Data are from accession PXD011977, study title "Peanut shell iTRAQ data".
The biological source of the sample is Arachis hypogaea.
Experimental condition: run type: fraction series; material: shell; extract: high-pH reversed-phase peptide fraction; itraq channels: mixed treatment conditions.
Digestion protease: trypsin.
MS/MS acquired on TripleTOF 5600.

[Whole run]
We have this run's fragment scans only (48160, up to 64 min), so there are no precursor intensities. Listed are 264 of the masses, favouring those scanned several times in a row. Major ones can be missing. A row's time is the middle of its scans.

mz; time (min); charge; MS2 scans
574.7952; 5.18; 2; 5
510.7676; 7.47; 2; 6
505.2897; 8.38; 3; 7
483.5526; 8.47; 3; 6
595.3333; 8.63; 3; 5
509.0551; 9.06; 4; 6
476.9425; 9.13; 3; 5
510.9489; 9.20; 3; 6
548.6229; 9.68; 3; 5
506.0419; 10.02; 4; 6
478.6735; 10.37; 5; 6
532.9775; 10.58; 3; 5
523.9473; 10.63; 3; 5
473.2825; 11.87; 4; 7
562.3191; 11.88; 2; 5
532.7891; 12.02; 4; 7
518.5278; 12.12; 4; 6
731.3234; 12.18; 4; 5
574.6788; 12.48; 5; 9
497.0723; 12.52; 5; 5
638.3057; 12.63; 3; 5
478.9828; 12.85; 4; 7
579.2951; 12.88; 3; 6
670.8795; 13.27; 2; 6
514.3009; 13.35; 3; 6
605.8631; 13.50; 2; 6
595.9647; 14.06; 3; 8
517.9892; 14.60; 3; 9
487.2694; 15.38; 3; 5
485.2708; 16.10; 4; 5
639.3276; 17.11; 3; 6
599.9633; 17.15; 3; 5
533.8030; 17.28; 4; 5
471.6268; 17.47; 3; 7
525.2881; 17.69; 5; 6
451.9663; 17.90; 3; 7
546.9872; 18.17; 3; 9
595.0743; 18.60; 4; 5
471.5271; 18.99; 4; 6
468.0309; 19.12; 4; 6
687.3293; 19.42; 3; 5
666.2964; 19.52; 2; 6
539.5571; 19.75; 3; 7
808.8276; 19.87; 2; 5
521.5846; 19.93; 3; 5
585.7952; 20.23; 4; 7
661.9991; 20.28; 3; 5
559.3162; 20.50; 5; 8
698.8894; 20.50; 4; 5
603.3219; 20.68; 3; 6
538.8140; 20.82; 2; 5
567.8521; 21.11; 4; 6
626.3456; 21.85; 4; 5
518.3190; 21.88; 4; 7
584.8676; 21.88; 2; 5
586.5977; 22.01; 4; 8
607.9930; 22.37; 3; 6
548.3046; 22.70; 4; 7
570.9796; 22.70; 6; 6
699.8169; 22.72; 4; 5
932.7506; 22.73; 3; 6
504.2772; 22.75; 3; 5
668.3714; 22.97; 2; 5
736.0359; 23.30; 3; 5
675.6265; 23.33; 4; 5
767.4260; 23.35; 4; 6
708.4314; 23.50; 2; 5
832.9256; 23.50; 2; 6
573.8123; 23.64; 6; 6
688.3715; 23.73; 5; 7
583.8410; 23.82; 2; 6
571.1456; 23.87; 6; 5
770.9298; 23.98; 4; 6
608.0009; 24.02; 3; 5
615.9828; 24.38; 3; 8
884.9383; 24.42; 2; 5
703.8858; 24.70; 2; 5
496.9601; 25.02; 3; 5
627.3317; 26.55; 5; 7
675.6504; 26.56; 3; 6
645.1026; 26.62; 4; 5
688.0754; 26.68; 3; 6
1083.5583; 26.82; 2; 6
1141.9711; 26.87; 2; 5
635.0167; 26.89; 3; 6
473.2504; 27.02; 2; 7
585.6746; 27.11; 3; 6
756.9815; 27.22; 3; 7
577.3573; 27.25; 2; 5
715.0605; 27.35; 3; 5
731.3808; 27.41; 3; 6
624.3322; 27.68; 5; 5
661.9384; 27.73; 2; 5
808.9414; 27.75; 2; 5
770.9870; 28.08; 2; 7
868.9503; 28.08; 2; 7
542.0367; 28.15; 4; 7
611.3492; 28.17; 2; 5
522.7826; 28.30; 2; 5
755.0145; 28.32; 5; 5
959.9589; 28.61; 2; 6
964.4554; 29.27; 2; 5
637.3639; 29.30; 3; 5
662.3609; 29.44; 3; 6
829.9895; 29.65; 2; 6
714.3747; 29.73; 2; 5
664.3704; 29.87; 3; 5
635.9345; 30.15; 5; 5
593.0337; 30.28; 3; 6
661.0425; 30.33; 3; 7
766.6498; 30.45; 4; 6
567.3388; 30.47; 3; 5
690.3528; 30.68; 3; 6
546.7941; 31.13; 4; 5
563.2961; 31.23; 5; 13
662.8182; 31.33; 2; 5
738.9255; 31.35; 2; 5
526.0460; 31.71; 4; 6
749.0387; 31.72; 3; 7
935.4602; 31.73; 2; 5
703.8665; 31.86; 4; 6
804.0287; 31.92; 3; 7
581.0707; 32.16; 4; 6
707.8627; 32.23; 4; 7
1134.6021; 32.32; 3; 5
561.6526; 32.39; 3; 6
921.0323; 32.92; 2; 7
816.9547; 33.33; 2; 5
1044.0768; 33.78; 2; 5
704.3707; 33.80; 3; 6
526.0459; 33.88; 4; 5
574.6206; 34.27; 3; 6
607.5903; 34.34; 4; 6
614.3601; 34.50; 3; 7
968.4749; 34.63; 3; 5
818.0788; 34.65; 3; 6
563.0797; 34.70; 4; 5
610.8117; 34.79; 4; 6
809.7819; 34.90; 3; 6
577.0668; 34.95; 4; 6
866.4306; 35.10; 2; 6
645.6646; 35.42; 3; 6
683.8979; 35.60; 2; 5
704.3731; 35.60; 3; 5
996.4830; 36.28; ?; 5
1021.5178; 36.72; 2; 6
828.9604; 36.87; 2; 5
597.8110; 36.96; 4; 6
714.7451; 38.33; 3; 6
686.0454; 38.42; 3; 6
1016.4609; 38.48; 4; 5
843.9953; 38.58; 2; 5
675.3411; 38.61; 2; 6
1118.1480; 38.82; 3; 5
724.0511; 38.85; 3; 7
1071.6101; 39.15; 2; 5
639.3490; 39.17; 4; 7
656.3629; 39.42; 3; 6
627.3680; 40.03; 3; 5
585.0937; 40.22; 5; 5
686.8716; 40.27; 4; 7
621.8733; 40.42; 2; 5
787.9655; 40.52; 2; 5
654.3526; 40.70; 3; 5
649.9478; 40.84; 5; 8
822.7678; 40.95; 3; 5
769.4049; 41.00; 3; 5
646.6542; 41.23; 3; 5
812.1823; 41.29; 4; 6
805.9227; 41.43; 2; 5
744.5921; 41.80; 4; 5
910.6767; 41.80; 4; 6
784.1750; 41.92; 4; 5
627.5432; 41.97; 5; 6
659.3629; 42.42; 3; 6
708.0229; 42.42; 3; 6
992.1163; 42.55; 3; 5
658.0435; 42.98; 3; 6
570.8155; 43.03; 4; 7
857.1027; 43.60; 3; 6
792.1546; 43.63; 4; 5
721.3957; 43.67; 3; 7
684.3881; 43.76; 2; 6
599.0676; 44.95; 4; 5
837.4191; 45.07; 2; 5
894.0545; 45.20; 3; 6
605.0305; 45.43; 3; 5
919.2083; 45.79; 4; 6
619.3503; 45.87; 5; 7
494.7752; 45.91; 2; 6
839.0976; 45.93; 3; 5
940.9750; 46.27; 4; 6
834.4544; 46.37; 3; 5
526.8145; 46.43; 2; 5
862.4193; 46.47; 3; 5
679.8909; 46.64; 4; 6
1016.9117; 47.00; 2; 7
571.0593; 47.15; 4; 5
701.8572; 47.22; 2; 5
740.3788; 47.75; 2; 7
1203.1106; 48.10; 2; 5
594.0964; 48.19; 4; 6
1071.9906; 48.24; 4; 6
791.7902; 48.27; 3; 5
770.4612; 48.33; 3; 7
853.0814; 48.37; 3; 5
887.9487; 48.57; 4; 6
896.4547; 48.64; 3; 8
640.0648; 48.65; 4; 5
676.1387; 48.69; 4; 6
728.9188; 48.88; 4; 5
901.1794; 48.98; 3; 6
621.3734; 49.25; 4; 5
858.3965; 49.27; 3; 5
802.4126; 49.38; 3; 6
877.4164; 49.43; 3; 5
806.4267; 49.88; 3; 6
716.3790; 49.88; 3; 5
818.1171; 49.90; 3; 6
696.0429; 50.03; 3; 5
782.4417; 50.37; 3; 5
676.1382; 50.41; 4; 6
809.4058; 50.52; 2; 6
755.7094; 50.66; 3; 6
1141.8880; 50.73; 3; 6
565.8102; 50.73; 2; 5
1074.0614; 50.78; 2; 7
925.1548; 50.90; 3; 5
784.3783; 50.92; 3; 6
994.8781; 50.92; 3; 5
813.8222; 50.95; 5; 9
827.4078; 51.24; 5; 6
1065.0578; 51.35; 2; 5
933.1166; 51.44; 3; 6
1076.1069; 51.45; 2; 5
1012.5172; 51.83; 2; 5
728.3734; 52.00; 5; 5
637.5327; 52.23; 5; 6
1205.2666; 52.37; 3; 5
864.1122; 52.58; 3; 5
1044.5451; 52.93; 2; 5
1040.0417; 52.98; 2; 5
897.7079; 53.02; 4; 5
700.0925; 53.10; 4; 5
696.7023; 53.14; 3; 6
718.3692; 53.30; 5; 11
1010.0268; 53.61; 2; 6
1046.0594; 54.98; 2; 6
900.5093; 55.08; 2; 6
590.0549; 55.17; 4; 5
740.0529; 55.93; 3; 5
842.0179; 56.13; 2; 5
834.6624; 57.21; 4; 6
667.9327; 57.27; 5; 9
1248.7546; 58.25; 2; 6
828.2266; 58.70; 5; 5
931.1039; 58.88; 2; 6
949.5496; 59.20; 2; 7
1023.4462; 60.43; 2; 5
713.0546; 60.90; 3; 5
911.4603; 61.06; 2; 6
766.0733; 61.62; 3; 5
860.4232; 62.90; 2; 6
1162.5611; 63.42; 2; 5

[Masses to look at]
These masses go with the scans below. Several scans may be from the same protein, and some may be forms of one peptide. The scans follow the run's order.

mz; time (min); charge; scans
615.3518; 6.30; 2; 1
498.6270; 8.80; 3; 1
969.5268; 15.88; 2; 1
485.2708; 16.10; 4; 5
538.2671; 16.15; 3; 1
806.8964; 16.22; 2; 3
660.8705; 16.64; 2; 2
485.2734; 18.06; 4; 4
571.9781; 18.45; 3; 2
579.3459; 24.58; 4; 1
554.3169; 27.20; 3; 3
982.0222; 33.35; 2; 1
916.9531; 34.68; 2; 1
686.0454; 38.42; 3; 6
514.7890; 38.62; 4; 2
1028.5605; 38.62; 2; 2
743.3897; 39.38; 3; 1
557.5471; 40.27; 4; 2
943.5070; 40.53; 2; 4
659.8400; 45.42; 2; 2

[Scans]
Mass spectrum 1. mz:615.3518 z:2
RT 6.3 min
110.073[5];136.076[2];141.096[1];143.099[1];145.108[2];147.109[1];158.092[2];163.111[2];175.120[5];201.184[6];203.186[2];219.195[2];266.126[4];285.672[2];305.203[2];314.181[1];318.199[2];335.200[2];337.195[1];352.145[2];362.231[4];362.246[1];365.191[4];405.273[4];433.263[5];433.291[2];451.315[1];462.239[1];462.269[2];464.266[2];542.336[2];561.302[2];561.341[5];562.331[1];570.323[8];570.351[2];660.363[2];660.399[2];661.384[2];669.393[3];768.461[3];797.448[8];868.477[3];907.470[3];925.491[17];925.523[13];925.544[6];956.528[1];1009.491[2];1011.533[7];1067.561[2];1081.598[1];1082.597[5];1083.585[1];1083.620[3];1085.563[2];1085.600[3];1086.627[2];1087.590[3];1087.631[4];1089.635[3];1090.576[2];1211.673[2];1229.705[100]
Peak identities:
110.073  imm(H)
158.092  y1-NH3
175.120  y1
314.181  y3-NH3
335.200  b4++
362.231  b1
405.273  a2
433.263  b2
462.239  y4
542.336  a3
570.323  b3
660.399  y6
669.393  b4
768.461  b5
797.448  y7
868.477  y8
956.528  b7
1229.705  parent
Candidate: [iTRAQ8plex]-GAHVVMGVR
Probability correct: 0.99

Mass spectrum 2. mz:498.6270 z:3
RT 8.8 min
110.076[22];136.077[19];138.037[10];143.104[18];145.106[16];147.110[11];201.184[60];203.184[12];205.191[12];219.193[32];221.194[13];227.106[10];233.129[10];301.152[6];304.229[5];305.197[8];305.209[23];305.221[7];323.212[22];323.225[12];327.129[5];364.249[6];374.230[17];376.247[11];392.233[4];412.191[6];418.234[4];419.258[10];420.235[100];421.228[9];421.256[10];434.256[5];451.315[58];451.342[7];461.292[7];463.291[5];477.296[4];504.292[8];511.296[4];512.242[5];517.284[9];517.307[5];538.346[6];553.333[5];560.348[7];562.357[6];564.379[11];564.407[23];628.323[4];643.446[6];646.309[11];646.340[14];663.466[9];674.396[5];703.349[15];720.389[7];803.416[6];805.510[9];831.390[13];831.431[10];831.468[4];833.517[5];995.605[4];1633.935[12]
Peak identities:
305.209  whole tag
420.235  b1
451.315  y1
517.284  b2
564.407  y2
628.323  b3-H2O
646.340  b3
663.466  y3
703.349  b4
803.416  a5
831.431  b5
Candidate: [iTRAQ8plex]-DPEGQVIK[iTRAQ8plex]
Probability correct: 0.99

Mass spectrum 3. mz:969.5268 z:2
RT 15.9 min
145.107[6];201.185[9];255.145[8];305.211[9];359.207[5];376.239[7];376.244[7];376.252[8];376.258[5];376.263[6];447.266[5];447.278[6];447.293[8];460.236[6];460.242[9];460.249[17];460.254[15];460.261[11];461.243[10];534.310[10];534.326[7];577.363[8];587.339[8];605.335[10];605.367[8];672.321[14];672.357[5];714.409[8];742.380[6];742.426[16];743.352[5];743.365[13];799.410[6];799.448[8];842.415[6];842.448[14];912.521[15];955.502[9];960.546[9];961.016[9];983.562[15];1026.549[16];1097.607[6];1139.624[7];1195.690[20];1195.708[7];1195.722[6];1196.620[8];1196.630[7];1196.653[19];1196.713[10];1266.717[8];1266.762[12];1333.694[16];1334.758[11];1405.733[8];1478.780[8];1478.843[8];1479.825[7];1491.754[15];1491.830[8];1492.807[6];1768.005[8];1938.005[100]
Peak identities:
255.145  y2-NH3
359.207  y3
376.252  b1
447.293  b2
460.249  y4
534.326  b3
577.363  a4
587.339  b4-H2O
605.367  b4
672.321  y6
742.426  b5
743.365  y7
799.448  b6
842.448  y8
912.521  b7
955.502  y9
960.546  parent-H2O++
961.016  parent-NH3++
983.562  b8
1026.549  y10
1139.624  y11
1195.708  b10
1196.653  y12
1266.762  b11
1478.843  b13
Candidate: [iTRAQ8plex]-AASAHGLALVAPDTSPR
Probability correct: 0.99

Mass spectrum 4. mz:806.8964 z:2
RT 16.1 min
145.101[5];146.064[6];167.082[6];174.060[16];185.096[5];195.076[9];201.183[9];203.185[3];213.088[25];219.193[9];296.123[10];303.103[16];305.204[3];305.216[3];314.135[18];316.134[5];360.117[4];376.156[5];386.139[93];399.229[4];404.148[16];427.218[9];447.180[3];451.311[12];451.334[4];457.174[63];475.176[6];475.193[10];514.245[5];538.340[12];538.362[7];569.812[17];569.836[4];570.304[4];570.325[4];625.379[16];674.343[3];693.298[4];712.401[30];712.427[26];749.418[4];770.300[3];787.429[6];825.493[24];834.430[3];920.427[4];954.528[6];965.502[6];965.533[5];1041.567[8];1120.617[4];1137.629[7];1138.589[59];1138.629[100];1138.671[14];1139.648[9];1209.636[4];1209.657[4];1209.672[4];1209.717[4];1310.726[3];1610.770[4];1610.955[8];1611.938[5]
Peak identities:
146.064  a1
174.060  b1
296.123  internal PSE-H2O
303.103  b2
314.135  internal PSE
376.156  a3
386.139  b3-H2O
404.148  b3
427.218  internal PSEI
451.311  y1
457.174  b4-H2O
475.193  b4
514.245  internal PSEIS
538.340  y2
569.812  y8++
625.379  y3
712.427  y4
770.300  b7-H2O
825.493  y5
954.528  y6
1041.567  y7
1120.617  y8-H2O
1138.629  y8
1209.657  y9
1310.726  y10
Candidate: [Acetyl]-METAPSEISSSK[iTRAQ8plex]
Probability correct: 0.99

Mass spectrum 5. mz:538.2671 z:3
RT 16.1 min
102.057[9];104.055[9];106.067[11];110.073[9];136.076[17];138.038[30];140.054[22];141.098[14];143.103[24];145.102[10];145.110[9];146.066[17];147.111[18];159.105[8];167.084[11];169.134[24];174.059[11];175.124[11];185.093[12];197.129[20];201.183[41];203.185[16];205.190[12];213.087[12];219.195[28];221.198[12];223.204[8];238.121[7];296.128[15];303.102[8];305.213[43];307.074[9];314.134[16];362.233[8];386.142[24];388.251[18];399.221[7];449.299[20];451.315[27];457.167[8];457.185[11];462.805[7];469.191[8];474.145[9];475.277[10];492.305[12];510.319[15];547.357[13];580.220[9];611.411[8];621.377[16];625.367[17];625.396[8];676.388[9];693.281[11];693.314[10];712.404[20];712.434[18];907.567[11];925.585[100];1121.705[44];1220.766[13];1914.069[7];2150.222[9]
The same neutral mass as scan 4, in a different charge state and at about the same time. The peaks in common include scan 4's b1, b2 and y1.
Peak identities:
104.055  imm(M)
146.066  a1
174.059  b1
303.102  b2
305.213  whole tag
386.142  b3-H2O
451.315  y1
457.167  b4-H2O
712.404  y4
Candidate: [Acetyl]-METAPSEISSSK[iTRAQ8plex]
Probability correct: 0.90

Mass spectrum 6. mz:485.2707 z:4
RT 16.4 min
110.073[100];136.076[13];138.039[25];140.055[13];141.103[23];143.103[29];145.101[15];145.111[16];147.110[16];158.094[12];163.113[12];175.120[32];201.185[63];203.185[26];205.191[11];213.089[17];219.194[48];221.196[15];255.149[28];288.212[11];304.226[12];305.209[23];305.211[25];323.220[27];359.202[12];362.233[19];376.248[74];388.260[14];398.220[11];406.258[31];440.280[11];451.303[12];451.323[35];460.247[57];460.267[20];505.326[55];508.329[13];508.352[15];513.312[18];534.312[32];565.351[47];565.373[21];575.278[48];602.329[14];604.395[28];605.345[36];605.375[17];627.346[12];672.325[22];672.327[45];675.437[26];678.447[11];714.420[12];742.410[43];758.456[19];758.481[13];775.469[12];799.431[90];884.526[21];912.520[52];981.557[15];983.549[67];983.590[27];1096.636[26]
Same neutral mass as scan 3, in a different charge state. Recurring here: that scan's b1, b5, b6, b7, b8, y3, y4 and y6.
Peak identities:
110.073  imm(H)
158.094  y1-NH3
175.120  y1
255.149  y2-NH3
305.211  whole tag
359.202  y3
376.248  b1
460.247  y4
534.312  b3
575.278  y5
605.345  b4
672.327  y6
714.420  a5
742.410  b5
799.431  b6
884.526  a7
912.520  b7
983.549  b8
1096.636  b9
Candidate: [iTRAQ8plex]-AASAHGLALVAPDTSPR
Probability correct: 0.99

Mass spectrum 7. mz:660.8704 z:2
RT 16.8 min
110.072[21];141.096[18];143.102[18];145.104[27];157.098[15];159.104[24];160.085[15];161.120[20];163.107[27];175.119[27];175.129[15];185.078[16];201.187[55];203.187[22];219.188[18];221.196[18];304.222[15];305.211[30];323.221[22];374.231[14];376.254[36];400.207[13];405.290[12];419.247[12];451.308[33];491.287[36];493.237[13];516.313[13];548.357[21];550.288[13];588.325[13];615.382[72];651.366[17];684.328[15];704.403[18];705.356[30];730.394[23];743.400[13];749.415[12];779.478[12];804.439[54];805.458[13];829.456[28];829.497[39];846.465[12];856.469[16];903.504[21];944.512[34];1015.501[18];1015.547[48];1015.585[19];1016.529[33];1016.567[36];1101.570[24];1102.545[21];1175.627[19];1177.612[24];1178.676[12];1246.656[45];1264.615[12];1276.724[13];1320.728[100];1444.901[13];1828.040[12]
Peak identities: none made
Candidate: unknown

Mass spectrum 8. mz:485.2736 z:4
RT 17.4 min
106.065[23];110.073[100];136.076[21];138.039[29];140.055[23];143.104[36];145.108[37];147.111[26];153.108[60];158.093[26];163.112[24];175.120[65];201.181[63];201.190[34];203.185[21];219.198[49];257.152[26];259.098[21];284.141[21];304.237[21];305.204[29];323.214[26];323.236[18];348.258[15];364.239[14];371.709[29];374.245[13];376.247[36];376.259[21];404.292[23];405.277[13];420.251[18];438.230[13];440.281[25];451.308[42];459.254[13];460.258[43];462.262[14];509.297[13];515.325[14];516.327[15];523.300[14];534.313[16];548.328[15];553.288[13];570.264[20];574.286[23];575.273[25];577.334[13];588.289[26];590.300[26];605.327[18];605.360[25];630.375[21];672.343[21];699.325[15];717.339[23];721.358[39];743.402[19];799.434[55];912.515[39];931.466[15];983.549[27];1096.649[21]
Same precursor as scan 6. The peaks in common include scan 6's b6, b7, b8, b9, y1, y4, y5 and y6.
Peak identities:
110.073  imm(H)
158.093  y1-NH3
175.120  y1
348.258  a1
371.709  b5++
376.247  b1
460.258  y4
534.313  b3
575.273  y5
605.360  b4
672.343  y6
799.434  b6
912.515  b7
983.549  b8
1096.649  b9
Candidate: [iTRAQ8plex]-AASAHGLALVAPDTSPR
Probability correct: 0.90

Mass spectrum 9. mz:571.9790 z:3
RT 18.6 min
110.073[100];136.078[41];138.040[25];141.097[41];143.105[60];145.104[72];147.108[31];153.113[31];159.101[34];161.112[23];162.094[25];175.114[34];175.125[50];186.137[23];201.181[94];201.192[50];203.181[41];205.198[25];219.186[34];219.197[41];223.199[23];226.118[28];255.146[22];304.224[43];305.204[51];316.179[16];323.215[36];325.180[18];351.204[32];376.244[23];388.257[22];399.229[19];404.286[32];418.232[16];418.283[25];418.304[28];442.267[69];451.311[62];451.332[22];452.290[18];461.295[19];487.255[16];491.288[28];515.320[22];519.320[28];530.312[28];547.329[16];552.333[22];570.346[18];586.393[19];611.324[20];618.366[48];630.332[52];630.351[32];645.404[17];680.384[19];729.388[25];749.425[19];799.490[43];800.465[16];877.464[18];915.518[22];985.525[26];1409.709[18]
Peak identities: none made
Candidate: unassigned

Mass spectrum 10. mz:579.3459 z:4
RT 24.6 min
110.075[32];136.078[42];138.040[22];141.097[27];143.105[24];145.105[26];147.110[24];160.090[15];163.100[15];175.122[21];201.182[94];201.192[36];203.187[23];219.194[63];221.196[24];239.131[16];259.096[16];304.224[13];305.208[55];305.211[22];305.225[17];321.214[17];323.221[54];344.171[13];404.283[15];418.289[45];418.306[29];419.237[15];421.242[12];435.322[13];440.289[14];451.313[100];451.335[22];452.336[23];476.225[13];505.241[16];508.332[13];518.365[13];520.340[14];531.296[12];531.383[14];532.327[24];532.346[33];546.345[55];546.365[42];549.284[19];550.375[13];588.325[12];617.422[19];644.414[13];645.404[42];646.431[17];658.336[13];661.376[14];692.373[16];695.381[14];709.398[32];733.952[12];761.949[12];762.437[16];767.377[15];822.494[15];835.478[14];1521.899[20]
Peak identities:
305.211  whole tag
418.289  b1
451.313  y1
518.365  a2
546.365  b2
617.422  a3
692.373  y3-NH3
709.398  y3
761.949  y8++
822.494  y4
835.478  y9++
Candidate: [iTRAQ8plex]-LQVFGPNK[iTRAQ8plex]LEEK[iTRAQ8plex]
Probability correct: 0.99

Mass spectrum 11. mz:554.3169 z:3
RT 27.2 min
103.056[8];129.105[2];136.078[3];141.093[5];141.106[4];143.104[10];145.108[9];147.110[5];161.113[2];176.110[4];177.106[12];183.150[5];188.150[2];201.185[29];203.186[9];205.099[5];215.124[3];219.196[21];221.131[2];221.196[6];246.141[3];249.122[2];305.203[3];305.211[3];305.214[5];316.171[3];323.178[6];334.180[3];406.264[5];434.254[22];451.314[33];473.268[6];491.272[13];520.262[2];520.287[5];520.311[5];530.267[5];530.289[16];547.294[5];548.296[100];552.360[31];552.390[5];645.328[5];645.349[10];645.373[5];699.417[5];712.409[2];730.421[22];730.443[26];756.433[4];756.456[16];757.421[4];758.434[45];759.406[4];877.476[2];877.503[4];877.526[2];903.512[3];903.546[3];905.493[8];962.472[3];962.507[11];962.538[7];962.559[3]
Peak identities:
249.122  internal FT
305.211  whole tag
406.264  a1
434.254  b1
451.314  y1
473.268  b2-H2O
491.272  b2
520.311  a3
530.289  b3-H2O
548.296  b3
552.360  y2
645.349  b4
756.456  y4
758.434  b5
877.503  a6
903.512  y5
905.493  b6
962.538  b7
Candidate: [iTRAQ8plex]-EGGPLFGFTK[iTRAQ8plex]
Probability correct: 0.99

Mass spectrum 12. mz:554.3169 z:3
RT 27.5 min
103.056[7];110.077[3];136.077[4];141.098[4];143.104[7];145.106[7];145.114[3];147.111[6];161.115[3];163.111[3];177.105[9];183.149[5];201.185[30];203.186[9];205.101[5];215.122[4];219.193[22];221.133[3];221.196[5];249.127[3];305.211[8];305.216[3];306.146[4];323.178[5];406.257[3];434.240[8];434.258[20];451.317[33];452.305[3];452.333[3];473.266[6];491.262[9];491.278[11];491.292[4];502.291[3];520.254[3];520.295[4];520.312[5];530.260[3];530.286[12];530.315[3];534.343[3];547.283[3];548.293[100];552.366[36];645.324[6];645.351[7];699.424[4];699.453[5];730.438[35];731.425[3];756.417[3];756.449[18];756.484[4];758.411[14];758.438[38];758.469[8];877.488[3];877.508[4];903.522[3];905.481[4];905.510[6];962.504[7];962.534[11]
Same precursor as scan 11 and at about the same time. Recurring here: that scan's b4, b5, b6, b7, y1, y2, y4 and y5.
Peak identities:
305.211  whole tag
306.146  internal GFT
406.257  a1
434.258  b1
451.317  y1
473.266  b2-H2O
491.278  b2
520.295  a3
530.286  b3-H2O
548.293  b3
552.366  y2
645.351  b4
699.424  y3
730.438  a5
756.449  y4
758.438  b5
877.508  a6
903.522  y5
905.510  b6
962.534  b7
Candidate: [iTRAQ8plex]-EGGPLFGFTK[iTRAQ8plex]
Probability correct: 0.99

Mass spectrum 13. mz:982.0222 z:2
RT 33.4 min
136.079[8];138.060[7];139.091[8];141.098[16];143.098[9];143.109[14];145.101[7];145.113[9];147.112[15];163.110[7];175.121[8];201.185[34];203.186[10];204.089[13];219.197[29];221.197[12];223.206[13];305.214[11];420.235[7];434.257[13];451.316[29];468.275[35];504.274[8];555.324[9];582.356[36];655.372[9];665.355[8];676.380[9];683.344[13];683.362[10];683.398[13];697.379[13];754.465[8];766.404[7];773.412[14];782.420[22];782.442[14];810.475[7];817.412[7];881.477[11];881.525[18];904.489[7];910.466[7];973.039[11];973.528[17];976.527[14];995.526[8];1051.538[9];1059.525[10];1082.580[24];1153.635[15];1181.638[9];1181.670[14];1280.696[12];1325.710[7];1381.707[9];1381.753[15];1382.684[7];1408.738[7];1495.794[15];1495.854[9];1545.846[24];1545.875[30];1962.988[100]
Peak identities:
305.214  whole tag
451.316  y1
468.275  b1
582.356  y2
655.372  a3
665.355  b3-H2O
683.362  b3
697.379  y3
782.442  b4
810.475  y4
973.039  parent-H2O++
973.528  parent-NH3++
1082.580  b7
1153.635  b8
1181.638  y8
1280.696  y9
1381.707  b10
1495.794  y11
Candidate: [iTRAQ8plex]-YSQVVSNALDMK[iTRAQ8plex]
Probability correct: 0.90

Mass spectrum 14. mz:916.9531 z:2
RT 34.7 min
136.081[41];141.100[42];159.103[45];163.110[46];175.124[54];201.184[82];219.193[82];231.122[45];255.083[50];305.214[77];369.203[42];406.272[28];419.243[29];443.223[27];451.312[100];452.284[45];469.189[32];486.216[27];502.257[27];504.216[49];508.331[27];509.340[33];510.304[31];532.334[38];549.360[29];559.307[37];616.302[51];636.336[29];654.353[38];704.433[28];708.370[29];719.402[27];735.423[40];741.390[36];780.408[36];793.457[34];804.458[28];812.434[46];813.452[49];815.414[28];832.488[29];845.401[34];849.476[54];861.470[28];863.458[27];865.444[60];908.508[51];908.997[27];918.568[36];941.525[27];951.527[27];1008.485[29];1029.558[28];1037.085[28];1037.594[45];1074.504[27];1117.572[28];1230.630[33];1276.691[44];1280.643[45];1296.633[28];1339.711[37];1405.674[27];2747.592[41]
Peak identities: none made
Candidate: no reliable match

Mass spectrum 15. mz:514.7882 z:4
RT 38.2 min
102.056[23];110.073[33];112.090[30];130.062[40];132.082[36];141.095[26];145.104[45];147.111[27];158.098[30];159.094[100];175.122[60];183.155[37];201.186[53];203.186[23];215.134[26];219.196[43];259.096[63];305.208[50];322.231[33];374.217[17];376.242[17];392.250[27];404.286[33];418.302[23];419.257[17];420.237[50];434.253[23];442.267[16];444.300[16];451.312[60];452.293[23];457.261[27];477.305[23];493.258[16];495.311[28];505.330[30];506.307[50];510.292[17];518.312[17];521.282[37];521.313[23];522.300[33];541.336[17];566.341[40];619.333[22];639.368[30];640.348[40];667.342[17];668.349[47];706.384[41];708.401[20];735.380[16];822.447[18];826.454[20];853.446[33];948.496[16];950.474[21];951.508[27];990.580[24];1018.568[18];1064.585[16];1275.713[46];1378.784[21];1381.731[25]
Peak identities:
305.208  whole tag
420.237  b1
451.312  y1
521.282  b2
566.341  y2
640.348  a3
668.349  b3
Candidate: [iTRAQ8plex]-DTFWPIVNAAADK[iTRAQ8plex]
Probability correct: 0.90

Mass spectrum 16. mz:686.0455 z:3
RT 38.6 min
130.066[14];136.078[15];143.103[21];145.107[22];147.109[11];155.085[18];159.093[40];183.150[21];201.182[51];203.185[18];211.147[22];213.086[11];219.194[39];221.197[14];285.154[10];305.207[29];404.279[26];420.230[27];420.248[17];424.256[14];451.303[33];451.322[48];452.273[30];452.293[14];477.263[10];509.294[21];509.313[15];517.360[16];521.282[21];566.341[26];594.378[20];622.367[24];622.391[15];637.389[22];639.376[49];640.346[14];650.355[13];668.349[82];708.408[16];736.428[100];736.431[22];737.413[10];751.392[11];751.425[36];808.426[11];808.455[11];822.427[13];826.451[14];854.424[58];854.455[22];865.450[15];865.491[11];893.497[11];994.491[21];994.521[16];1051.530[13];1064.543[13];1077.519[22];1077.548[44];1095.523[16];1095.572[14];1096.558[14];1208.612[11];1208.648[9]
The same neutral mass as scan 15, at another charge and at about the same time. Shared peaks include scan 15's b1, b2, b3, y1 and y2.
Peak identities:
159.093  imm(W)
285.154  internal VNA
420.230  b1
451.322  y1
521.282  b2
566.341  y2
637.389  y3
640.346  a3
650.355  b3-H2O
668.349  b3
708.408  y4
854.424  b4
893.497  y6
1064.543  b6
Candidate: [iTRAQ8plex]-DTFWPIVNAAADK[iTRAQ8plex]
Probability correct: 0.99

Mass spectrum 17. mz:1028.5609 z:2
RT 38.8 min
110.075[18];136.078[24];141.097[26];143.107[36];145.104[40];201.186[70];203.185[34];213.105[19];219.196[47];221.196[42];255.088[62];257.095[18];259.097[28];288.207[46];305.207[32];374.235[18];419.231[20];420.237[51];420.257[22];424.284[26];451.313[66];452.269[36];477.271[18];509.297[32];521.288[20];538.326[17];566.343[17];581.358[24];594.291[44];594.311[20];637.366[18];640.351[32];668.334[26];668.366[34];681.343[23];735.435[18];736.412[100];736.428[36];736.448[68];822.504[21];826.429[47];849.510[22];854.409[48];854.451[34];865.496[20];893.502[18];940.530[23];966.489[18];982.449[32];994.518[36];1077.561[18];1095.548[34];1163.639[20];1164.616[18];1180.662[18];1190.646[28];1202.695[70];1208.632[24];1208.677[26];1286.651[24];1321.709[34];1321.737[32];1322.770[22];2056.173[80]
The same neutral mass as scan 16, at another charge and at about the same time. Recurring here: that scan's b1, b2, y1, y2 and y6.
Peak identities:
420.237  b1
451.313  y1
521.288  b2
566.343  y2
640.351  a3
668.366  b3
854.451  b4
893.502  y6
1163.639  b7
1202.695  y9
Candidate: [iTRAQ8plex]-DTFWPIVNAAADK[iTRAQ8plex]
Probability correct: 0.99

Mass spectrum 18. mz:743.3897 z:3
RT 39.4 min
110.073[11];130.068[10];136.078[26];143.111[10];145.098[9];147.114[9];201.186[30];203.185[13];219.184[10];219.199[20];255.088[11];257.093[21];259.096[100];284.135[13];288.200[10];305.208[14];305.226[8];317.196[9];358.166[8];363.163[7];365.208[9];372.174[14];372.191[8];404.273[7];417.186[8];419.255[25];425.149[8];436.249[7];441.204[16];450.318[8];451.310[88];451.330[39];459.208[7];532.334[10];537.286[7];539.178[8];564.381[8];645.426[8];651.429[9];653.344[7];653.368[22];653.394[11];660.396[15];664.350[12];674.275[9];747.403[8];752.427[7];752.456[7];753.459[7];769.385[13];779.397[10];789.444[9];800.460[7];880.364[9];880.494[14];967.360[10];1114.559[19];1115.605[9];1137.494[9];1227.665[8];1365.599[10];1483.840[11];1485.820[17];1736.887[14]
Peak identities: none made
Candidate: no reliable match

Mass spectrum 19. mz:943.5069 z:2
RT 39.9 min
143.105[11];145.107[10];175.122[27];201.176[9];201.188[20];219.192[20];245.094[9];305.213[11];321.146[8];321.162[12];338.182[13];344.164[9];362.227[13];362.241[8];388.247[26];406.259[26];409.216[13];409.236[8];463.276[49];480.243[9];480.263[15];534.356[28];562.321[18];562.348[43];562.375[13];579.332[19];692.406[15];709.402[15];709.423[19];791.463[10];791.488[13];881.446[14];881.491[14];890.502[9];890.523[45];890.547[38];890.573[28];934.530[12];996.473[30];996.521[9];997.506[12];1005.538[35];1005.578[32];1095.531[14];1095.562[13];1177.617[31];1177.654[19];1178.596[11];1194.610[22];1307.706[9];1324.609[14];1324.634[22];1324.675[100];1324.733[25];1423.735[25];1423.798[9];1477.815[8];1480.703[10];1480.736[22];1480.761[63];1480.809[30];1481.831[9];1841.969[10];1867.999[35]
Peak identities:
175.122  y1
305.213  whole tag
321.162  y2-NH3
338.182  y2
406.259  b1
409.216  y3
463.276  b2
480.263  y4
534.356  a3
562.348  b3
579.332  y5
692.406  y6
709.423  b4
791.488  y7
890.547  y8
934.530  parent-H2O++
1005.578  y9
1095.562  b8
1177.617  y11
1194.610  b9
1307.706  b10
1324.675  y12
1423.735  y13
1477.815  b12
1480.761  y14
Candidate: [iTRAQ8plex]-TGVFGDDVVIVAAYR
Probability correct: 0.99

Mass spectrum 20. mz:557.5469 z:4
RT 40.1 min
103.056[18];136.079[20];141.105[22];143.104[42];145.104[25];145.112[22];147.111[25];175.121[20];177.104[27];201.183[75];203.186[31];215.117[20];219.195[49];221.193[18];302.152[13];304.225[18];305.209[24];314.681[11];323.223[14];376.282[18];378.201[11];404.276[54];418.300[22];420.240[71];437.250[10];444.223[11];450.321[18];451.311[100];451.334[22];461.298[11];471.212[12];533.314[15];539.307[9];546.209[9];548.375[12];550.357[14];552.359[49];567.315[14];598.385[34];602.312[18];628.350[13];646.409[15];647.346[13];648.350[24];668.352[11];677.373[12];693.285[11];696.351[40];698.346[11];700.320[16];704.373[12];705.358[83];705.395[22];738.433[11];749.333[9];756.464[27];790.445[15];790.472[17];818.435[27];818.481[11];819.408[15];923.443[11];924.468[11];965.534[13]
Peak identities:
305.209  whole tag
376.282  a1
404.276  b1
451.311  y1
533.314  b2
552.359  y2
648.350  b3
696.351  y11-H2O++
705.358  b4
738.433  y4-H2O
756.464  y4
790.445  a5
818.435  b5
965.534  b6
Candidate: [iTRAQ8plex]-VEDGIFGTSGGFGFTK[iTRAQ8plex]
Probability correct: 0.90

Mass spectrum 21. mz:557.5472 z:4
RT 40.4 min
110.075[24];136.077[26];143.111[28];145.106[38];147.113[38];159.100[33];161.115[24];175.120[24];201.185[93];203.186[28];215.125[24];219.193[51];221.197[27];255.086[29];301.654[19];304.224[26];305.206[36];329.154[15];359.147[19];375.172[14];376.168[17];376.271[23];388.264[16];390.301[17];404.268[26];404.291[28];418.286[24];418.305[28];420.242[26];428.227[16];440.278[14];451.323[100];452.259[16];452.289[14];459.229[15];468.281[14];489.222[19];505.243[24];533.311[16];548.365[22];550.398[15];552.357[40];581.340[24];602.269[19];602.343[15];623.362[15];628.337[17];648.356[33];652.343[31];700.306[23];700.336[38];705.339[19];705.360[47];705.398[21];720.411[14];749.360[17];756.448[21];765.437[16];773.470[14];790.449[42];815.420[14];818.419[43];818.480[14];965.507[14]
Same precursor as scan 20 and at about the same time. Recurring here: that scan's b1, b2, b3, b4, y2 and y4.
Peak identities:
305.206  whole tag
404.268  b1
451.323  y1
452.259  y5++
533.311  b2
552.357  y2
648.356  b3
705.360  b4
756.448  y4
965.507  b6
Candidate: [iTRAQ8plex]-VEDGIFGTSGGFGFTK[iTRAQ8plex]
Probability correct: 0.90

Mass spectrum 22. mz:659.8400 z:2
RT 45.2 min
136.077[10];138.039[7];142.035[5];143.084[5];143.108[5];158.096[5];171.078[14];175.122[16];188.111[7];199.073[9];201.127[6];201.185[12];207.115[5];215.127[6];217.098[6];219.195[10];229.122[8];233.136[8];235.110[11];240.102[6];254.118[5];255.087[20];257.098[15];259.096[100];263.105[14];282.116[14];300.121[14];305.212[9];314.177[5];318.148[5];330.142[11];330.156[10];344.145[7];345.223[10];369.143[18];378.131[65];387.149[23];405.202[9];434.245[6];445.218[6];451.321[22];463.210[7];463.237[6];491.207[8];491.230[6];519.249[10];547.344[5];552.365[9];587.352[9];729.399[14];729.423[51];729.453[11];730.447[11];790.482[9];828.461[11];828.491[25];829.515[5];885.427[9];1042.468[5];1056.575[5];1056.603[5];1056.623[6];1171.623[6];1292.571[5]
Peak identities:
175.122  y1
235.110  a2
263.105  b2
344.145  internal DDL
345.223  y3
378.131  b3
491.207  b4
587.352  y5
729.423  y7
828.491  y8
1056.603  y10
1171.623  y11
Candidate: FDDLVAAIEAVR
Probability correct: 0.99

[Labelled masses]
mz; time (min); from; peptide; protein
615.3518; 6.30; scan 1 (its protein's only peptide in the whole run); [iTRAQ8plex]-GAHVVMGVR; Short-chain dehydrogenase TIC 32 (A0A445BG39) (rests on one peptide)
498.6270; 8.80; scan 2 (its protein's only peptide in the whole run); [iTRAQ8plex]-DPEGQVIK[iTRAQ8plex]; peptidylprolyl isomerase (A0A6B9V8S9) (rests on one peptide)
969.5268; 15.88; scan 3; [iTRAQ8plex]-AASAHGLALVAPDTSPR; S-formylglutathione hydrolase (A0A445CLS5)
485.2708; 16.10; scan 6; [iTRAQ8plex]-AASAHGLALVAPDTSPR; S-formylglutathione hydrolase (A0A445CLS5)
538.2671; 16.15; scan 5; [Acetyl]-METAPSEISSSK[iTRAQ8plex]; S-formylglutathione hydrolase (A0A445CLS5)
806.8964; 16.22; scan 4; [Acetyl]-METAPSEISSSK[iTRAQ8plex]; S-formylglutathione hydrolase (A0A445CLS5)
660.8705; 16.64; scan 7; unknown; -
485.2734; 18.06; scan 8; [iTRAQ8plex]-AASAHGLALVAPDTSPR; S-formylglutathione hydrolase (A0A445CLS5)
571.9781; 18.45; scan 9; unknown; -
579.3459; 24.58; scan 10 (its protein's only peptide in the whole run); [iTRAQ8plex]-LQVFGPNK[iTRAQ8plex]LEEK[iTRAQ8plex]; Plasma membrane ATPase (A0A444YUK8) (rests on one peptide)
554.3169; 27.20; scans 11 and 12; [iTRAQ8plex]-EGGPLFGFTK[iTRAQ8plex]; Photosystem II 22 kDa protein, chloroplastic (A0A444WQ52)
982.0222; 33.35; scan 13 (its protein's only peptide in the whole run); [iTRAQ8plex]-YSQVVSNALDMK[iTRAQ8plex]; 40S ribosomal protein S18 (A0A445BDE3) (rests on one peptide)
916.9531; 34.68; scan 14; unknown; -
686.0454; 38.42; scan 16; [iTRAQ8plex]-DTFWPIVNAAADK[iTRAQ8plex]; Thioredoxin domain-containing protein (A0A445DCK7)
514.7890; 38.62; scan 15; [iTRAQ8plex]-DTFWPIVNAAADK[iTRAQ8plex]; Thioredoxin domain-containing protein (A0A445DCK7)
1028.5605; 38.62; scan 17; [iTRAQ8plex]-DTFWPIVNAAADK[iTRAQ8plex]; Thioredoxin domain-containing protein (A0A445DCK7)
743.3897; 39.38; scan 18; unknown; -
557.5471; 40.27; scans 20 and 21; [iTRAQ8plex]-VEDGIFGTSGGFGFTK[iTRAQ8plex]; Photosystem II 22 kDa protein, chloroplastic (A0A444WQ52)
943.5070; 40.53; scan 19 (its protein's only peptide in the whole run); [iTRAQ8plex]-TGVFGDDVVIVAAYR; PKT (rests on one peptide)
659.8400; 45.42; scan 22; FDDLVAAIEAVR; Thioredoxin domain-containing protein (A0A445DCK7)

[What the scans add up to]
- Scans 3, 4, 5, 6 and 8: 2 peptides of S-formylglutathione hydrolase (Ahy_A06g026813, A0A445CLS5). These scans cover residues 1-12 and 75-91 of its 287 residues.
- Scans 11, 12, 20 and 21: 2 peptides of Photosystem II 22 kDa protein, chloroplastic (Ahy_Scaffold5g107771, A0A444WQ52). These scans cover residues 80-95 and 189-198 of its 271 residues.
- Scans 15, 16, 17 and 22: 2 peptides of Thioredoxin domain-containing protein (Ahy_A04g018021, A0A445DCK7). These scans cover residues 88-100 and 174-185 of its 187 residues.